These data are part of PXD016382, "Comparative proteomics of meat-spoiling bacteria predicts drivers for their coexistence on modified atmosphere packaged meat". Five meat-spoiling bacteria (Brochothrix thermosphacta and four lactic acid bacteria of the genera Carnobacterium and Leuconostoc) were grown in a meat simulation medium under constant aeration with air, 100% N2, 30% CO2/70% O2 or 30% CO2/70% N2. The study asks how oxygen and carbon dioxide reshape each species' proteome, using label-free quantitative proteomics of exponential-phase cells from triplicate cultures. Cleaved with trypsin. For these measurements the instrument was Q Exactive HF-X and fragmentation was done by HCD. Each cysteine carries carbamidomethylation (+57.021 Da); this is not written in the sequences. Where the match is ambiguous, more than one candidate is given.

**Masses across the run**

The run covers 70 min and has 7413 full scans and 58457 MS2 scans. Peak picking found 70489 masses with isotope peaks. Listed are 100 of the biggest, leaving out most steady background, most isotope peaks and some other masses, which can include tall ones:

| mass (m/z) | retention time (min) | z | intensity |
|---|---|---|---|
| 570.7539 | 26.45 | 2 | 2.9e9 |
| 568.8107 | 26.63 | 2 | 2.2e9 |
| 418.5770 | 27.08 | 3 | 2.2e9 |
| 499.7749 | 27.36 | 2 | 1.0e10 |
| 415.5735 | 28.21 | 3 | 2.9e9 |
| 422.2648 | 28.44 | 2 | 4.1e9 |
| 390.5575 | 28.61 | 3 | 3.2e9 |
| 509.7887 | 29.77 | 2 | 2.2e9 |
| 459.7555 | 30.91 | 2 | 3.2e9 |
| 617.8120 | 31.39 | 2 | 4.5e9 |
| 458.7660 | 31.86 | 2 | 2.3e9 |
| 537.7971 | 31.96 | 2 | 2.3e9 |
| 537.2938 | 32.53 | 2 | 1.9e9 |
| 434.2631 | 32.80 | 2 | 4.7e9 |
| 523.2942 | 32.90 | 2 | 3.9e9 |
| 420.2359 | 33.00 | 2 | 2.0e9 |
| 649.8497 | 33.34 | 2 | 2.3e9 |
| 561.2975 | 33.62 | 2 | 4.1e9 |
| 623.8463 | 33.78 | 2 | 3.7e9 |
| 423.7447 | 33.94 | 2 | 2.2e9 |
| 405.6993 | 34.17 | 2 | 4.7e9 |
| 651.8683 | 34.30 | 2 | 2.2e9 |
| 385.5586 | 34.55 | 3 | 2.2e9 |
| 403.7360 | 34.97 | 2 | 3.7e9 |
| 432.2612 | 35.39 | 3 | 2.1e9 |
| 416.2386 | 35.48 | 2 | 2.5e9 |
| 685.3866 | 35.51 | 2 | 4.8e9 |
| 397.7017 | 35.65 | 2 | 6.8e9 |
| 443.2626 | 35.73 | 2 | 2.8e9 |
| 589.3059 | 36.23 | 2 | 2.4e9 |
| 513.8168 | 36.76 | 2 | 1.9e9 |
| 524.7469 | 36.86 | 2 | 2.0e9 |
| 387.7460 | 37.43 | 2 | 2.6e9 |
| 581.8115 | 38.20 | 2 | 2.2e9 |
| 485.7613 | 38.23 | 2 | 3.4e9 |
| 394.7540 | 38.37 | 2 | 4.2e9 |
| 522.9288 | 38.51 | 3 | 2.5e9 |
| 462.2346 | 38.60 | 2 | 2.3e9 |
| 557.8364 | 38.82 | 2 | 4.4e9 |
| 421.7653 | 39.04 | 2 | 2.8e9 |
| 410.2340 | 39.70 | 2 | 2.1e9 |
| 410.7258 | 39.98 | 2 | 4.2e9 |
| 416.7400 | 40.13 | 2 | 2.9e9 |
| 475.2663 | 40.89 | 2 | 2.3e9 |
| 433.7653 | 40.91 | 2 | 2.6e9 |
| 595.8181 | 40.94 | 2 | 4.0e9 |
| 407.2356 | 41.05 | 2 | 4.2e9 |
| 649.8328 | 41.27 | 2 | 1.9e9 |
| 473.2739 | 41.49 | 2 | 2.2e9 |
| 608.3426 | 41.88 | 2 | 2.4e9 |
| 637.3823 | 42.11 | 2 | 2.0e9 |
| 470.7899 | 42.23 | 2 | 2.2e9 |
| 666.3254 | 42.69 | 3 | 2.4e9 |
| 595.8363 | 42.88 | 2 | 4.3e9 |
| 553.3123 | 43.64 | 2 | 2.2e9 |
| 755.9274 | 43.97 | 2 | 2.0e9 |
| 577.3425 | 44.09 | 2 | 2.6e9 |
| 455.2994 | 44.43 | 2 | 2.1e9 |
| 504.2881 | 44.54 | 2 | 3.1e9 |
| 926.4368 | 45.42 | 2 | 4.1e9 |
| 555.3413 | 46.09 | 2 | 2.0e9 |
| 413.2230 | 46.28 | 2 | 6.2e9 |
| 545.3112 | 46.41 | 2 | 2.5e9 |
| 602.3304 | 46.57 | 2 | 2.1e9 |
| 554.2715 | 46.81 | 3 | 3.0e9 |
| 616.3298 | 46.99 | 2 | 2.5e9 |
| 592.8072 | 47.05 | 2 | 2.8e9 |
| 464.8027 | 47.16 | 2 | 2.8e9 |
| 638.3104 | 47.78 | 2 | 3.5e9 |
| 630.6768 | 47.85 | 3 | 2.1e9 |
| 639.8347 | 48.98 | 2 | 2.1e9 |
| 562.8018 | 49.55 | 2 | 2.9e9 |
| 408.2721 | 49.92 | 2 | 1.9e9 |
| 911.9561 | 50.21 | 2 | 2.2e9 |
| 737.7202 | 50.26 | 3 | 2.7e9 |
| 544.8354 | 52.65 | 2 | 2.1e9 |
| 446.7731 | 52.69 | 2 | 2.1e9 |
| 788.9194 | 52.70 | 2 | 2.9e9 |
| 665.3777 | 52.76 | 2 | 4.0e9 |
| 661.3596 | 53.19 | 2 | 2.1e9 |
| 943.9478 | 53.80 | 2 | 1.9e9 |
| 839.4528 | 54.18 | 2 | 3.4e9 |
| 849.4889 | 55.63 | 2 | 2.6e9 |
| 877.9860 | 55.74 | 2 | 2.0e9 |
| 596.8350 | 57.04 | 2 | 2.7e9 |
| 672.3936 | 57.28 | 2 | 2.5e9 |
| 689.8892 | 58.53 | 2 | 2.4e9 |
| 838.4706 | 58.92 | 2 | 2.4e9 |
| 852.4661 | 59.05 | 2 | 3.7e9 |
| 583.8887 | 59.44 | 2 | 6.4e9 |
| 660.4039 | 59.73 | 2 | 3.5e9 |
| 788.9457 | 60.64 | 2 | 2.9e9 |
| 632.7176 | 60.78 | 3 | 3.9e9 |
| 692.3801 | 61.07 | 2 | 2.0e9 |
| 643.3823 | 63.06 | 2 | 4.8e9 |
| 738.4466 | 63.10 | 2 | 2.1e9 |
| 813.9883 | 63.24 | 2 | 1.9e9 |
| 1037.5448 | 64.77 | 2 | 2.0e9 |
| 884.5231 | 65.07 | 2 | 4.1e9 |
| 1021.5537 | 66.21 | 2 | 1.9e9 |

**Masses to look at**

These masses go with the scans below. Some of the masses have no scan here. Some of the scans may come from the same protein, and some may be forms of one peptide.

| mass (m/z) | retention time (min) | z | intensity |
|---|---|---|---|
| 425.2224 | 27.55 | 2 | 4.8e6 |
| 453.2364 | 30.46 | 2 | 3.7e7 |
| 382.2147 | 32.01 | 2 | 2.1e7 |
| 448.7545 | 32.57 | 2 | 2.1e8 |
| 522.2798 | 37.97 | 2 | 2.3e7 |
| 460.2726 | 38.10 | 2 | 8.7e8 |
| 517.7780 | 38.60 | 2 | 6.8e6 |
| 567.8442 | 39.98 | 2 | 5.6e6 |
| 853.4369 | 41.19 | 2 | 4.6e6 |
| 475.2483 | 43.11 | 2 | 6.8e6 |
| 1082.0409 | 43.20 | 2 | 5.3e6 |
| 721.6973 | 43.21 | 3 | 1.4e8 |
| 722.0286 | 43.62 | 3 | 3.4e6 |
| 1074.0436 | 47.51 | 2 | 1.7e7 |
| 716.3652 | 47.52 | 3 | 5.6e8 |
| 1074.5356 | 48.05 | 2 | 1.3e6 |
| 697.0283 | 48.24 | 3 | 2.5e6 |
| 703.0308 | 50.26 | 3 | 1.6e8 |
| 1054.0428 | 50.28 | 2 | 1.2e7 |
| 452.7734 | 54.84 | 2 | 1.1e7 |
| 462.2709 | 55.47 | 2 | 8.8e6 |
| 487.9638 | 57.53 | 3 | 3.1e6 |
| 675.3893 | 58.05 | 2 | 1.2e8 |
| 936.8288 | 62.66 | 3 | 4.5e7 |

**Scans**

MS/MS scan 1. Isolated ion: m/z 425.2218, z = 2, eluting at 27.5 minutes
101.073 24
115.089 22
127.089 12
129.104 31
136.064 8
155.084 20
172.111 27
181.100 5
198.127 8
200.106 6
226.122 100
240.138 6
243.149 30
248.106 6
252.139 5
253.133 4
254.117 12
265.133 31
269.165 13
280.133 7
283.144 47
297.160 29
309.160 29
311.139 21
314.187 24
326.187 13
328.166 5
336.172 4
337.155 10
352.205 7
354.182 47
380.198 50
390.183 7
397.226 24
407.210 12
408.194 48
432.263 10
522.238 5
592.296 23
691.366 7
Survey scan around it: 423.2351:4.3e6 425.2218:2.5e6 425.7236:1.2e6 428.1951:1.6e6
Assignment: GTVCSIGR
P(correct): 0.90
From: NAD(P)/FAD-dependent oxidoreductase (CNY62_03435, A0A1D2KPG2)
Peak assignments: 592.30 y5, 432.26 y4, 691.37 y6, 240.14 b3-H2O

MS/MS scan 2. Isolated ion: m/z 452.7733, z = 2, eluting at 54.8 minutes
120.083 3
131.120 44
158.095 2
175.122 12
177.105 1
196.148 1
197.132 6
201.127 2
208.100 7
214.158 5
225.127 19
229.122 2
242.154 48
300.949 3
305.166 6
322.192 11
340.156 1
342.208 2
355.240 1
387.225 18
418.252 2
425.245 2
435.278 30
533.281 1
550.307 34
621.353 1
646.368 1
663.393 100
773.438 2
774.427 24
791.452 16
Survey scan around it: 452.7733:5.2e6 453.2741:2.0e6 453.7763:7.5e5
Assignment: LQIDIFR
P(correct): 0.99
From: Na+/H+ antiporter (nhaK, A0A1D2LCE9)
Peak assignments: 663.39 y5, 242.15 b2, 550.31 y4, 435.28 y3, 774.43 y6-NH3, 225.13 b2-NH3, 387.23 y6-H2O^2, 791.45 y6, 175.12 y1, 322.19 y2, 305.17 y2-NH3, 214.16 a2, 120.08 immonium F, 229.12 int. ID, 201.13 int. ID-CO, 342.21 int. IDI, 418.25 y3-NH3, 773.44 y6-H2O, 158.10 y1-NH3, 646.37 y5-NH3, 355.24 b3, 533.28 y4-NH3

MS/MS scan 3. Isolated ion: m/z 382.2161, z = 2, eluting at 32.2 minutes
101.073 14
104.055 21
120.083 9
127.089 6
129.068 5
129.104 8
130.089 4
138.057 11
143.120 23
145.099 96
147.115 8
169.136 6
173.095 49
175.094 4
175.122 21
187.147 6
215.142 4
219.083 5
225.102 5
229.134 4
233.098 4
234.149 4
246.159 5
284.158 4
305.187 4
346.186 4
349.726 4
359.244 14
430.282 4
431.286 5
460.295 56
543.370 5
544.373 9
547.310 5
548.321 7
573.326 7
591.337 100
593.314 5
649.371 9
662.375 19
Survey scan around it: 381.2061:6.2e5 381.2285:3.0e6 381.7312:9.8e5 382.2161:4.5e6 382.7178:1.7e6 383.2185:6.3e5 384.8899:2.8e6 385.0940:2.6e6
Assignment: TAMTLAR
P(correct): 0.99
From: Heptaprenyl diphosphate synthase (CNY62_09825, A0A291BZL3)
Peak assignments: 591.34 y5, 145.10 a2, 460.30 y4, 173.10 b2, 104.06 immonium M, 175.12 y1, 662.38 y6, 359.24 y3, 573.33 y5-H2O, 187.15 int. TL-CO, 246.16 y2, 346.19 int. MTL, 233.10 int. MT, 229.13 y2-NH3, 215.14 int. TL

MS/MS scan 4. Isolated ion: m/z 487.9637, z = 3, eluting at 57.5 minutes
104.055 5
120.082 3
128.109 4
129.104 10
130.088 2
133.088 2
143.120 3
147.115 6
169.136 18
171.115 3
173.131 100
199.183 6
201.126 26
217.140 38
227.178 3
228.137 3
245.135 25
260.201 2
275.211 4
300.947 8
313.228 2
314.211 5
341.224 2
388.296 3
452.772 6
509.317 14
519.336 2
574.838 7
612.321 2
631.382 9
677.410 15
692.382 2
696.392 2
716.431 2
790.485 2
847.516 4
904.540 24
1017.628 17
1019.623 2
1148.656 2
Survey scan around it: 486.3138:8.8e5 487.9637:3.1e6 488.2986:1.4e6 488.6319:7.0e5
Assignment: SILMLGGIGTMLKK
P(correct): 0.99
From: Putative NAD-disulfide oxidoreductase (BTBSAS_220014, A0A2X0S4Y5)
Peak assignments: 173.13 a2, 217.14 int. LM-CO, 201.13 b2, 245.14 int. LM, 904.54 y9, 1017.63 y10, 677.41 y6, 509.32 y10^2, 129.10 y1-H2O, 631.38 y12^2, 574.84 y11^2, 199.18 int. IL-CO, 147.12 y1, 452.77 y9^2, 314.21 b3, 104.06 immonium M, 847.52 y8, 275.21 y2, 171.12 int. LG, 143.12 int. LG-CO, 388.30 y3, 228.14 int. LGG, 227.18 int. IL, 790.49 y7, 130.09 y1-NH3, 519.34 y4, 1148.66 y11, 341.22 int. LGGI

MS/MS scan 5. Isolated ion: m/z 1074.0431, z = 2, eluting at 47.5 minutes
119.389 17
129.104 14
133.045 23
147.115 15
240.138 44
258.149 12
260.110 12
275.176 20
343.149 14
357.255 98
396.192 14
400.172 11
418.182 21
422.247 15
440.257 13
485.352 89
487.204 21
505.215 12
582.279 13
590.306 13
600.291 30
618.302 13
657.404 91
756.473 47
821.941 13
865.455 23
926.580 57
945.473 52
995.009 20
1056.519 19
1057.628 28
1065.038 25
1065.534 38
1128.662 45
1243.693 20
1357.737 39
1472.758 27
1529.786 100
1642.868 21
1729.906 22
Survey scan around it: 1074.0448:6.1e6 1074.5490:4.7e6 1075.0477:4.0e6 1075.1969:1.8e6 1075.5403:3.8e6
Assignment: GTVCSLGDNDAMGLVGDKPLK
P(correct): 0.99
From: Putative NAD-disulfide oxidoreductase (BTBSAS_220014, A0A2X0S4Y5)
Peak assignments: 1529.79 y15, 357.26 y3, 657.40 y6, 485.35 y4, 926.58 y9, 945.47 y18^2, 756.47 y7, 1128.66 y11, 240.14 b3-H2O, 1357.74 y13, 1065.53 prec-NH3^2, 600.29 b6-H2O, 1057.63 y10, 1472.76 y14, 1065.04 prec-H2O^2, 133.05 immonium C(cam), 865.46 y17^2, 1729.91 y17, 418.18 b4, 487.20 b5-H2O, 1642.87 y16, 1243.69 y12, 995.01 y19^2, 147.12 y1, 129.10 y1-H2O, 590.31 a6, 618.30 b6, 821.94 y16^2, 260.11 int. VC, 505.22 b5, 258.15 b3, 400.17 b4-H2O

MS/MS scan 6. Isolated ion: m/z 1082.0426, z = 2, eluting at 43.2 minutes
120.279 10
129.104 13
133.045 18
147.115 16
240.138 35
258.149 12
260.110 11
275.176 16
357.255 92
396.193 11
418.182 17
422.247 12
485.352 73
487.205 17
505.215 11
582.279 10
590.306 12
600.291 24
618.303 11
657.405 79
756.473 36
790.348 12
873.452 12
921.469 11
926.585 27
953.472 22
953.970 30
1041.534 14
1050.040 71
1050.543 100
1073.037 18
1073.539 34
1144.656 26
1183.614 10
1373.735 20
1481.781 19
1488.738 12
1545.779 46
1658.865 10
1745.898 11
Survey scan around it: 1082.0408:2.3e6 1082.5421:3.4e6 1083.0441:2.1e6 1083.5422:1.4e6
Relative to scan 5, this peptide measures about 16.00 Da heavier. Recurring here: scan 5's b5, b6, y1, y3, y4, y6, y7 and y9. Moved by the same mass: that scan's y11 to 1144.66, y13 to 1373.74, y15 to 1545.78, y16 to 1658.87, y17 to 1745.90.
Assignment: GTVCSLGDNDAM[Oxidation]GLVGDKPLK
P(correct): 0.99
From: Putative NAD-disulfide oxidoreductase (BTBSAS_220014, A0A2X0S4Y5)
Peak assignments: 1050.54 prec-CH4SO^2 isotope, 357.26 y3, 657.41 y6, 485.35 y4, 1050.04 prec-CH4SO^2, 1545.78 y15, 756.47 y7, 240.14 b3-H2O, 1073.54 prec-H2O^2 isotope, 953.97 y18^2 isotope, 926.59 y9, 1144.66 y11, 600.29 b6-H2O, 953.47 y18^2, 1373.74 y13, 1481.78 y15-CH4SO, 1073.04 prec-H2O^2, 133.05 immonium C(cam), 487.21 b5-H2O, 418.18 b4, 147.12 y1, 129.10 y1-H2O, 873.45 y17^2, 590.31 a6, 790.35 b8, 258.15 b3, 921.47 y18-CH4SO^2, 618.30 b6, 260.11 int. VC, 505.22 b5, 1745.90 y17, 1658.87 y16

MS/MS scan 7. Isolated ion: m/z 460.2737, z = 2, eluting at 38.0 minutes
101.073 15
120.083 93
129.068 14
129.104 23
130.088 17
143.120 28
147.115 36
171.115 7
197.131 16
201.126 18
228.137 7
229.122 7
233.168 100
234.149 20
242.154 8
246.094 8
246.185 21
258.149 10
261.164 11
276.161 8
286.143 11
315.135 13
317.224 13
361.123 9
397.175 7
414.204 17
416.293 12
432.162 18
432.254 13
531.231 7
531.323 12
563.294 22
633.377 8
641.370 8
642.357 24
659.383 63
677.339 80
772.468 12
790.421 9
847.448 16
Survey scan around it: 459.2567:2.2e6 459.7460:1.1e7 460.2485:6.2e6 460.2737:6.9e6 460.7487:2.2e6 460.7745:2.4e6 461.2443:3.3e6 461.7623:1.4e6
Assignment: FIQDAVVK
P(correct): 0.98
From: Putative NAD-disulfide oxidoreductase (BTBSAS_220014, A0A2X0S4Y5)
Peak assignments: 233.17 a2, 120.08 immonium F, 659.38 y6, 147.12 y1, 143.12 int. AV-CO, 642.36 y6-NH3, 129.10 y1-H2O, 246.19 y2, 414.20 int. QDAV, 130.09 y1-NH3, 101.07 immonium Q, 315.14 int. QDA, 772.47 y7, 531.32 y5, 416.29 y4, 261.16 b2, 286.14 int. DAV, 641.37 y6-H2O, 171.12 int. AV
Looks chimeric with: AGINMDAVK (2+), giving 129.07 b2, 242.15 b3, 317.22 y3, 432.25 y4, 563.29 y5, 677.34 y6, 790.42 y7, 847.45 y8

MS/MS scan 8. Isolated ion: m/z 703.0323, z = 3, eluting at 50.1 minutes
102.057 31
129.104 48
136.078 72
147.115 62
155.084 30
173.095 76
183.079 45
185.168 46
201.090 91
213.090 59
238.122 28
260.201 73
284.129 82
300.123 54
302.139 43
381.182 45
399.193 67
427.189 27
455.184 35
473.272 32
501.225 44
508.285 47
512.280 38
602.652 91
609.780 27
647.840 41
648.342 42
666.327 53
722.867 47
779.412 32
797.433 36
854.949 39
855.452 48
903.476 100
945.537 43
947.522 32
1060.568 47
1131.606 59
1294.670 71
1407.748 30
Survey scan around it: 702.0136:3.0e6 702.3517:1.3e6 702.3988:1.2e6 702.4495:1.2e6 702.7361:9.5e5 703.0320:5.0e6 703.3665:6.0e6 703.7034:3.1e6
Assignment: EATPDSVIYADGEELKEIK
P(correct): 0.99
From: Putative NAD-disulfide oxidoreductase (BTBSAS_220014, A0A2X0S4Y5)
Peak assignments: 903.48 y16^2, 602.65 y16^3, 201.09 b2, 284.13 b3-H2O, 173.10 a2, 260.20 y2, 136.08 immonium Y, 1294.67 y11, 399.19 b4, 147.12 y1, 213.09 int. PD, 1131.61 y10, 300.12 int. PDS, 129.10 y1-H2O, 855.45 y15^2 isotope, 1060.57 y9, 381.18 b4-H2O, 183.08 b2-H2O, 302.14 b3, 945.54 y8, 648.34 y11^2 isotope, 647.84 y11^2, 854.95 y15^2, 512.28 int. PDSVI, 797.43 y14^2, 473.27 y8^2, 102.06 a1, 1407.75 y12

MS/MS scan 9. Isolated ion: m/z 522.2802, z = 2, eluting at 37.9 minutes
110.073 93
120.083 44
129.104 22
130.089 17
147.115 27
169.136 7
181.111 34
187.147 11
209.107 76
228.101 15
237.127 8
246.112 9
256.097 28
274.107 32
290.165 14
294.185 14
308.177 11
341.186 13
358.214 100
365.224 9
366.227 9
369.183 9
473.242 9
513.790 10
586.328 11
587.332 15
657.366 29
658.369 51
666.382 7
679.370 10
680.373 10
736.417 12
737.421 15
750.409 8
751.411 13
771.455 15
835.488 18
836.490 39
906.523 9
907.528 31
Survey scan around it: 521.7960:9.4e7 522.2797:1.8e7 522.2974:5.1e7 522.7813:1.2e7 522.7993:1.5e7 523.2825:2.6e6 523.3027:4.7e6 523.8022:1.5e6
Assignment: DGTIAIDPGGK
P(correct): 0.99
From: DNA-binding protein (CNY62_12500, A0A291KJJ5)
Peak assignments: 358.21 y4, 274.11 b3, 657.37 y7, 256.10 b3-H2O, 147.12 y1, 129.10 y1-H2O, 130.09 y1-NH3, 341.19 y4-NH3, 586.33 y6, 369.18 b4-H2O, 246.11 a3, 473.24 y5, 237.13 y5^2

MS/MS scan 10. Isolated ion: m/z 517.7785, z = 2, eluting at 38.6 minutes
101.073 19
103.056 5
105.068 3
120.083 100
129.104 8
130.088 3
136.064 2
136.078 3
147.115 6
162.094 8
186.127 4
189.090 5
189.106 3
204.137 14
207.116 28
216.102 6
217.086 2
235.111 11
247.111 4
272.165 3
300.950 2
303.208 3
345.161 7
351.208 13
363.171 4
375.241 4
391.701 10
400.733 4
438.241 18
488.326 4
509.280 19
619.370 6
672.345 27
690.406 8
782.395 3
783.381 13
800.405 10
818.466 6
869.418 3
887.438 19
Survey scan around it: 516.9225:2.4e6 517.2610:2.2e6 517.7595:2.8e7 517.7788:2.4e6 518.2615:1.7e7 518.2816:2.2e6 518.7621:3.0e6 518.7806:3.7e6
Assignment: SEQAMILSR
P(correct): 0.90
From: Na+/H+ antiporter (nhaK, A0A1D2LCE9)
Peak assignments: 101.07 immonium Q, 690.41 y6, 619.37 y5, 818.47 y7, 189.09 a2, 488.33 y4, 375.24 y3, 400.73 y7-H2O^2, 217.09 b2
Looks chimeric with: FSQYASFGK (2+), giving 147.12 y1, 204.14 y2, 235.11 b2, 351.21 y3, 363.17 b3, 438.24 y4, 509.28 y5, 672.35 y6, 800.41 y7, 887.44 y8

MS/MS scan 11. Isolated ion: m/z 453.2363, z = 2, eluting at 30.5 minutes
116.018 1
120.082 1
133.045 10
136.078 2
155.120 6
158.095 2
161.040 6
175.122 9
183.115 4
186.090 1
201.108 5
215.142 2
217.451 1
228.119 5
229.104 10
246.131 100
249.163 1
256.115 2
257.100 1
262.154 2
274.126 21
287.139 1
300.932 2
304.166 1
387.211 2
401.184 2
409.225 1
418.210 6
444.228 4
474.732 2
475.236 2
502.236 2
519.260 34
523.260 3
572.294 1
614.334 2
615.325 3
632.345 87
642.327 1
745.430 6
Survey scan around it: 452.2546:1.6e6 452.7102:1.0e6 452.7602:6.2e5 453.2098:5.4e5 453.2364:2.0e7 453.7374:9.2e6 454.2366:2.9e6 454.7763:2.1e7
Assignment: CIITNER
P(correct): 0.99
From: DNA-binding protein (CNY62_12500, A0A291KJJ5)
Peak assignments: 246.13 a2, 632.35 y5, 519.26 y4, 274.13 b2, 133.05 a1, 175.12 y1, 745.43 y6, 418.21 y3, 444.23 prec-H2O^2, 614.33 y5-H2O, 401.18 y3-NH3, 256.12 b2-H2O, 502.24 y4-NH3, 158.10 y1-NH3, 387.21 b3, 215.14 int. IT, 304.17 y2, 287.14 y2-NH3

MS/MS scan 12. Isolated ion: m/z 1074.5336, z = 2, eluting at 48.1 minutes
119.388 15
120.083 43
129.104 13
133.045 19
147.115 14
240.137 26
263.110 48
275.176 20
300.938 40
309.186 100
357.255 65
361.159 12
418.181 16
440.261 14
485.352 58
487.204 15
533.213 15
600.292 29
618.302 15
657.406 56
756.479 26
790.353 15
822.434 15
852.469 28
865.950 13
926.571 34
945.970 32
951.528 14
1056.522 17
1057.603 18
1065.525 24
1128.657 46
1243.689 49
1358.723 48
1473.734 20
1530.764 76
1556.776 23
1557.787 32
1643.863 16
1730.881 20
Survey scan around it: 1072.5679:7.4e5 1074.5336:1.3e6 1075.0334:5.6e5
Against scan 5, the neutral mass is about 0.98 Da heavier. Recurring here: scan 5's y1, y3, y4, y6, y7, y9, y11 and y12. Moved by the same mass, divided by the ion's charge: scan 5's y13 to 1358.72, y14 to 1473.73, y15 to 1530.76, y16 to 1643.86, y16^2 to 822.43.
Assignment: GTVCSLGDN[Deamidated]DAMGLVGDKPLK
P(correct): 0.99
From: Putative NAD-disulfide oxidoreductase (BTBSAS_220014, A0A2X0S4Y5)
Peak assignments: 1530.76 y15, 357.26 y3, 485.35 y4, 657.41 y6, 1243.69 y12, 1358.72 y13, 1128.66 y11, 926.57 y9, 945.97 y18^2, 600.29 b6-H2O, 240.14 b3-H2O, 756.48 y7, 1065.53 prec-H2O^2, 1473.73 y14, 1730.88 y17, 133.05 immonium C(cam), 1057.60 y10, 418.18 b4, 1643.86 y16, 822.43 y16^2, 618.30 b6, 487.20 b5-H2O, 790.35 b8, 147.12 y1, 865.95 y17^2, 129.10 y1-H2O, 361.16 int. TVC

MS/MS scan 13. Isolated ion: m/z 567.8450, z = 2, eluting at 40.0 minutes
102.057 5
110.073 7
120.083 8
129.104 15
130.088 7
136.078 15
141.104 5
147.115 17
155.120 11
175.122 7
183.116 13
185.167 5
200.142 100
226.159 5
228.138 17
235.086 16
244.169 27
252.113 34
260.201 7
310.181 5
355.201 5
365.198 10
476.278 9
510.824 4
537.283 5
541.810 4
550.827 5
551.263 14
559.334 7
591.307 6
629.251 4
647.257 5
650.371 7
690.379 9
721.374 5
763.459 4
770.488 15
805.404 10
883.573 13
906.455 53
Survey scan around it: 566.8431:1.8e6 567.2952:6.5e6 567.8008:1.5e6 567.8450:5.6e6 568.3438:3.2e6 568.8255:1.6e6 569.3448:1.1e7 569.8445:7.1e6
Assignment: NHLTALIQPK
P(correct): 0.99
From: Heptaprenyl diphosphate synthase (CNY62_09825, A0A291BZL3)
Peak assignments: 252.11 b2, 244.17 y2, 147.12 y1, 235.09 b2-NH3, 770.49 y7, 129.10 y1-H2O, 883.57 y8, 365.20 b3, 650.37 b6, 110.07 immonium H, 559.33 prec-NH3^2, 130.09 y1-NH3, 226.16 y2-H2O, 355.20 y3-NH3, 537.28 b5, 510.82 y9^2, 763.46 b7
Looks chimeric with: NITDVDSEIK (2+), giving 228.14 b2, 260.20 y2, 476.28 y4, 591.31 y5, 690.38 y6, 805.40 y7, 906.46 y8

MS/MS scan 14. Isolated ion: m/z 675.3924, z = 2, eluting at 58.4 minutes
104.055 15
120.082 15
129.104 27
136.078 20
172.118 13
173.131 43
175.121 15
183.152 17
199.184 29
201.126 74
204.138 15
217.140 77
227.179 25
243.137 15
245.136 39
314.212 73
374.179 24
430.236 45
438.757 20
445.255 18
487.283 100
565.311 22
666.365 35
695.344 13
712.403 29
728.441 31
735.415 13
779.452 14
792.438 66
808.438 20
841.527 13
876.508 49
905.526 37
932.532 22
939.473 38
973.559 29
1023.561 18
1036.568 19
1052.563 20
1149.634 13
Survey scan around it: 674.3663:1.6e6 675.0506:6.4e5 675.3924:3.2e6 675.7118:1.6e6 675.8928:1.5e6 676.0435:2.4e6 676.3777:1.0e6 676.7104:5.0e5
Against scan 4, the neutral mass is about 112.10 Da lighter. Recurring here: scan 4's b2 and b3. Moved by the same mass: scan 4's y6 to 565.31 (y5 here), y8 to 735.42 (y7 here), y9 to 792.44 (y8 here), y10 to 905.53 (y9 here), y11 to 1036.57 (y10 here).
Assignment: SILMLGGIGTM[Oxidation]LK
P(correct): 0.99
From: Putative NAD-disulfide oxidoreductase (BTBSAS_220014, A0A2X0S4Y5)
Peak assignments: 201.13 b2, 314.21 b3, 792.44 y8, 173.13 a2, 905.53 y9, 728.44 y8-CH4SO, 129.10 y1-H2O, 565.31 y5, 1036.57 y10, 445.26 b4, 104.06 immonium M, 841.53 y9-CH4SO, 735.42 y7

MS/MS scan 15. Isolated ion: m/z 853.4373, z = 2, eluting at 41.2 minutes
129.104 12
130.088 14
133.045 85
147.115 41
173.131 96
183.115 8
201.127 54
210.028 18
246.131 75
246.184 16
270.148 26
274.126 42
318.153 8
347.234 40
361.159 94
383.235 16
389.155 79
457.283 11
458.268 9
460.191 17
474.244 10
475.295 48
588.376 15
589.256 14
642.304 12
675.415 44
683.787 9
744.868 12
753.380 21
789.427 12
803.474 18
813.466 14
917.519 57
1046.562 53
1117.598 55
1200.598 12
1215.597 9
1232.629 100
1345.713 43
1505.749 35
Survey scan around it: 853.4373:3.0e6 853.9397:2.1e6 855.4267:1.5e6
Assignment: TVCLDAENQSIQTVK
P(correct): 0.99
From: Class I SAM-dependent methyltransferase (CNY62_07780, A0A1D2KBM4)
Peak assignments: 1232.63 y11, 173.13 a2, 361.16 b3, 133.05 immonium C(cam), 389.16 int. CLD, 246.13 int. CL-CO, 917.52 y8, 1117.60 y10, 201.13 b2, 1046.56 y9, 475.30 y4, 675.42 y6, 1345.71 y12, 274.13 int. CL, 147.12 y1, 347.23 y3, 1505.75 y13, 753.38 y13^2, 803.47 y7, 460.19 int. CLDA, 246.18 y2, 588.38 y5, 130.09 y1-NH3, 129.10 y1-H2O, 744.87 y13-NH3^2, 642.30 b6-H2O, 457.28 y4-H2O, 474.24 b4, 458.27 y4-NH3, 1215.60 y11-NH3, 183.12 b2-H2O

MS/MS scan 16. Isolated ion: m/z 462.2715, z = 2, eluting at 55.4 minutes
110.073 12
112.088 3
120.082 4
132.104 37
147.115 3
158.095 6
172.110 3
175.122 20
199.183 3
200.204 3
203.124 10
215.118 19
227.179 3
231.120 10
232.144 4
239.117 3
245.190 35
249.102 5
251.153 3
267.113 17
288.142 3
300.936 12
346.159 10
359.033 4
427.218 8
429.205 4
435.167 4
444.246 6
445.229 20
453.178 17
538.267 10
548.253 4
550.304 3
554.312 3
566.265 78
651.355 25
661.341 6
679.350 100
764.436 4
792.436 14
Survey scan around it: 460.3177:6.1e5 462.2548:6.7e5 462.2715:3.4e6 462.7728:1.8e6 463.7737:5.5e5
Assignment: HEGELIIL
P(correct): 0.99
From: Heptaprenyl diphosphate synthase (CNY62_09825, A0A291BZL3)
Peak assignments: 679.35 b6, 566.27 b5, 132.10 y1, 245.19 y2, 651.36 a6, 453.18 b4, 267.11 b2, 792.44 b7, 110.07 immonium H, 538.27 a5, 661.34 b6-H2O, 249.10 b2-H2O, 435.17 b4-H2O, 429.21 int. EGEL, 548.25 b5-H2O, 764.44 a7, 227.18 y2-H2O, 239.12 a2

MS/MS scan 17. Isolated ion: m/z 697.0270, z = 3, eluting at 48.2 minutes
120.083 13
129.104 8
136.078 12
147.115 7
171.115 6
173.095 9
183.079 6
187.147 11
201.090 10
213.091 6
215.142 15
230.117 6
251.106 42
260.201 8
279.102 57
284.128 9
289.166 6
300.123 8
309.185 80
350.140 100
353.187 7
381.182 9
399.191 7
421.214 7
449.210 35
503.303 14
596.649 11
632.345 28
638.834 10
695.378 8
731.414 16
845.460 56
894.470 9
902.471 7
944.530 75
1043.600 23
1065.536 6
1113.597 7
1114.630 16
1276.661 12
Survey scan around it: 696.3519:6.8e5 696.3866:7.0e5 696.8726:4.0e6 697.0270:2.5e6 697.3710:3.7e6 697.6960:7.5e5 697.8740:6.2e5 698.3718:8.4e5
Assignment: EATPDSVIYAD[Dehydrated]GEELKEIK
P(correct): 0.15
Alternatives: EATPDSVIYADGE[Dehydrated]ELKEIK (0.10); EATPDSVIYADGEE[Dehydrated]LKEIK (0.10); EATPDSVIYADGEELKE[Dehydrated]IK (0.05)
The fragments leave the site open.
From: Putative NAD-disulfide oxidoreductase (BTBSAS_220014, A0A2X0S4Y5), if the peptide is right
Peak assignments under the best match: 1276.66 y11, 136.08 immonium Y, 596.65 y16^3, 201.09 b2, 638.83 y11^2, 173.10 a2, 381.18 b4-H2O, 894.47 y16^2, 284.13 b3-H2O, 695.38 y12^2, 129.10 y1-H2O, 260.20 y2, 1113.60 y10, 399.19 b4, 147.12 y1, 183.08 b2-H2O

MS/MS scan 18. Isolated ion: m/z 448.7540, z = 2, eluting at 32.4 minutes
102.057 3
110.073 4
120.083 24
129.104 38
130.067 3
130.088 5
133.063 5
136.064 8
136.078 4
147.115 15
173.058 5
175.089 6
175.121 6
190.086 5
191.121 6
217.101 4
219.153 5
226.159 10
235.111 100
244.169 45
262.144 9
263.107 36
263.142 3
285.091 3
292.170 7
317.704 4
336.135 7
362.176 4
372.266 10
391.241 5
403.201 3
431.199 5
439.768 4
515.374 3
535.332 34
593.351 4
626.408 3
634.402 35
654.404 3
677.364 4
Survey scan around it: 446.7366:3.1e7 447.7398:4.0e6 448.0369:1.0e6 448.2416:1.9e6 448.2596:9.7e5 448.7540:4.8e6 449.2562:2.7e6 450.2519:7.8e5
Assignment: DFVYKPK
P(correct): 0.99
From: Putative NAD-disulfide oxidoreductase (BTBSAS_220014, A0A2X0S4Y5)
Peak assignments: 235.11 a2, 244.17 y2, 129.10 y1-H2O, 263.11 b2, 634.40 y5, 535.33 y4, 120.08 immonium F, 147.12 y1, 372.27 y3, 226.16 y2-H2O, 292.17 int. YK, 391.24 y6^2, 130.09 y1-NH3, 136.08 immonium Y, 362.18 b3, 317.70 y5^2, 263.14 int. VY

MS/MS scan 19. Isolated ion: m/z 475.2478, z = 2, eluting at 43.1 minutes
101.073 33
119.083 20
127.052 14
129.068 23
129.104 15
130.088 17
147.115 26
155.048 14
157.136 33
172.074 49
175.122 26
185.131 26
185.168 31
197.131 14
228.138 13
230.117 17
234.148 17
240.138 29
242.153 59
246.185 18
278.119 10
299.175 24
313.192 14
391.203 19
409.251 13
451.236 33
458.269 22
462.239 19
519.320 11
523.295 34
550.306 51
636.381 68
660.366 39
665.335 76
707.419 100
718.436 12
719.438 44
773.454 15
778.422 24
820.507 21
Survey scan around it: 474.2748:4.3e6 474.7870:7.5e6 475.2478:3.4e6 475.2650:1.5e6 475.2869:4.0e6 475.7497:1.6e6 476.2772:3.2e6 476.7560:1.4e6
Assignment: GNIDVFER
P(correct): 0.99
From: Class I SAM-dependent methyltransferase (CNY62_07780, A0A1D2KBM4)
Peak assignments: 665.34 y5, 550.31 y4, 172.07 b2, 451.24 y3, 175.12 y1, 778.42 y6, 155.05 b2-NH3
Looks chimeric with: GALAINYVK (2+), giving 129.07 b2, 147.12 y1, 242.15 b3, 246.19 y2, 313.19 b4, 409.25 y3, 523.30 y4, 636.38 y5, 707.42 y6, 820.51 y7

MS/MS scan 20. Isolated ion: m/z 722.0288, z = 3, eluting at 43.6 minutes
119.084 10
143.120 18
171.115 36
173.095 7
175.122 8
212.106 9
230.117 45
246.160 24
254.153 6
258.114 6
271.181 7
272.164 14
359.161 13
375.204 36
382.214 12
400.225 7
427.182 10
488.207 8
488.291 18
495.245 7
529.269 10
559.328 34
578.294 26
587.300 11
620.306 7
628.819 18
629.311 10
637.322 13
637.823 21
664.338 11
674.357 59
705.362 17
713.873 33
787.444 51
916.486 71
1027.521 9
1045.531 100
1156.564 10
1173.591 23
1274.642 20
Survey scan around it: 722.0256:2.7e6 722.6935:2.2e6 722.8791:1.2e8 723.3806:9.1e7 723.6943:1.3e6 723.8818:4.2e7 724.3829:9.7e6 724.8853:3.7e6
Assignment: no confident match

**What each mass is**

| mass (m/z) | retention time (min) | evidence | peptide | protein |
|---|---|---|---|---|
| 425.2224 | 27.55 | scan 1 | GTVCSIGR | NAD(P)/FAD-dependent oxidoreductase (A0A1D2KPG2) |
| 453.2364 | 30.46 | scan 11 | CIITNER | DNA-binding protein (A0A291KJJ5) |
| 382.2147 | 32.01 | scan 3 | TAMTLAR | Heptaprenyl diphosphate synthase (A0A291BZL3) |
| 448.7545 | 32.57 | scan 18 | DFVYKPK | Putative NAD-disulfide oxidoreductase (A0A2X0S4Y5) |
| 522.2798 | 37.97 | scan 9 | DGTIAIDPGGK | DNA-binding protein (A0A291KJJ5) |
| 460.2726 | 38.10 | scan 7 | FIQDAVVK | Putative NAD-disulfide oxidoreductase (A0A2X0S4Y5) |
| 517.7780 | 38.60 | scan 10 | SEQAMILSR | nhaK |
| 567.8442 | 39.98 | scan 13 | NHLTALIQPK | Heptaprenyl diphosphate synthase (A0A291BZL3) |
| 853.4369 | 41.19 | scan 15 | TVCLDAENQSIQTVK | Class I SAM-dependent methyltransferase (A0A1D2KBM4) |
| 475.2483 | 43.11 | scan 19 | GNIDVFER | Class I SAM-dependent methyltransferase (A0A1D2KBM4) |
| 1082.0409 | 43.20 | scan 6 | GTVCSLGDNDAM[Oxidation]GLVGDKPLK | Putative NAD-disulfide oxidoreductase (A0A2X0S4Y5) |
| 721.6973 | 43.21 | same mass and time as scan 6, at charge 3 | GTVCSLGDNDAM[Oxidation]GLVGDKPLK | Putative NAD-disulfide oxidoreductase (A0A2X0S4Y5) |
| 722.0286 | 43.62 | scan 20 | unassigned | - |
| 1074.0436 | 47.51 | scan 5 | GTVCSLGDNDAMGLVGDKPLK | Putative NAD-disulfide oxidoreductase (A0A2X0S4Y5) |
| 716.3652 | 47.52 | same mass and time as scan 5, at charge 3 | GTVCSLGDNDAMGLVGDKPLK | Putative NAD-disulfide oxidoreductase (A0A2X0S4Y5) |
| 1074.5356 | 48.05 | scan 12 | GTVCSLGDN[Deamidated]DAMGLVGDKPLK | Putative NAD-disulfide oxidoreductase (A0A2X0S4Y5) |
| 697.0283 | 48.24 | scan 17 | EATPDSVIYAD[Dehydrated]GEELKEIK (only a guess) | Putative NAD-disulfide oxidoreductase (A0A2X0S4Y5), if the peptide is right |
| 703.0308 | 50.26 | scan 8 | EATPDSVIYADGEELKEIK | Putative NAD-disulfide oxidoreductase (A0A2X0S4Y5) |
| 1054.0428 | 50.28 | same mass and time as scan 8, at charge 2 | EATPDSVIYADGEELKEIK | Putative NAD-disulfide oxidoreductase (A0A2X0S4Y5) |
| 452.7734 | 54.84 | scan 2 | LQIDIFR | nhaK |
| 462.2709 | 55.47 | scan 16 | HEGELIIL | Heptaprenyl diphosphate synthase (A0A291BZL3) |
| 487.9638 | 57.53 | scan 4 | SILMLGGIGTMLKK | Putative NAD-disulfide oxidoreductase (A0A2X0S4Y5) |
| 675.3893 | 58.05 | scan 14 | SILMLGGIGTM[Oxidation]LK | Putative NAD-disulfide oxidoreductase (A0A2X0S4Y5) |
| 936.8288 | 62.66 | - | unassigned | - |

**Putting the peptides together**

- Scans 2 and 10: 2 peptides of Na+/H+ antiporter (nhaK, A0A1D2LCE9). These scans cover residues 437-443 and 612-620 of its 689 residues.
- Scans 3, 13 and 16: 3 peptides of Heptaprenyl diphosphate synthase (CNY62_09825, A0A291BZL3). These scans cover residues 181-187 and 232-249 of its 249 residues.
- Scans 4, 5, 6, 7, 8, 12, 14 and 18: 6 peptides of Putative NAD-disulfide oxidoreductase (BTBSAS_220014, A0A2X0S4Y5). These scans cover residues 73-80, 231-249, 338-365 and 380-393 of its 400 residues. Scan 17 may belong here too.
- Scans 9 and 11: 2 peptides of DNA-binding protein (CNY62_12500, A0A291KJJ5). These scans cover residues 11-17 and 31-41 of its 94 residues.
- Scans 15 and 19: 2 peptides of Class I SAM-dependent methyltransferase (CNY62_07780, A0A1D2KBM4). These scans cover residues 2-9 and 91-105 of its 205 residues.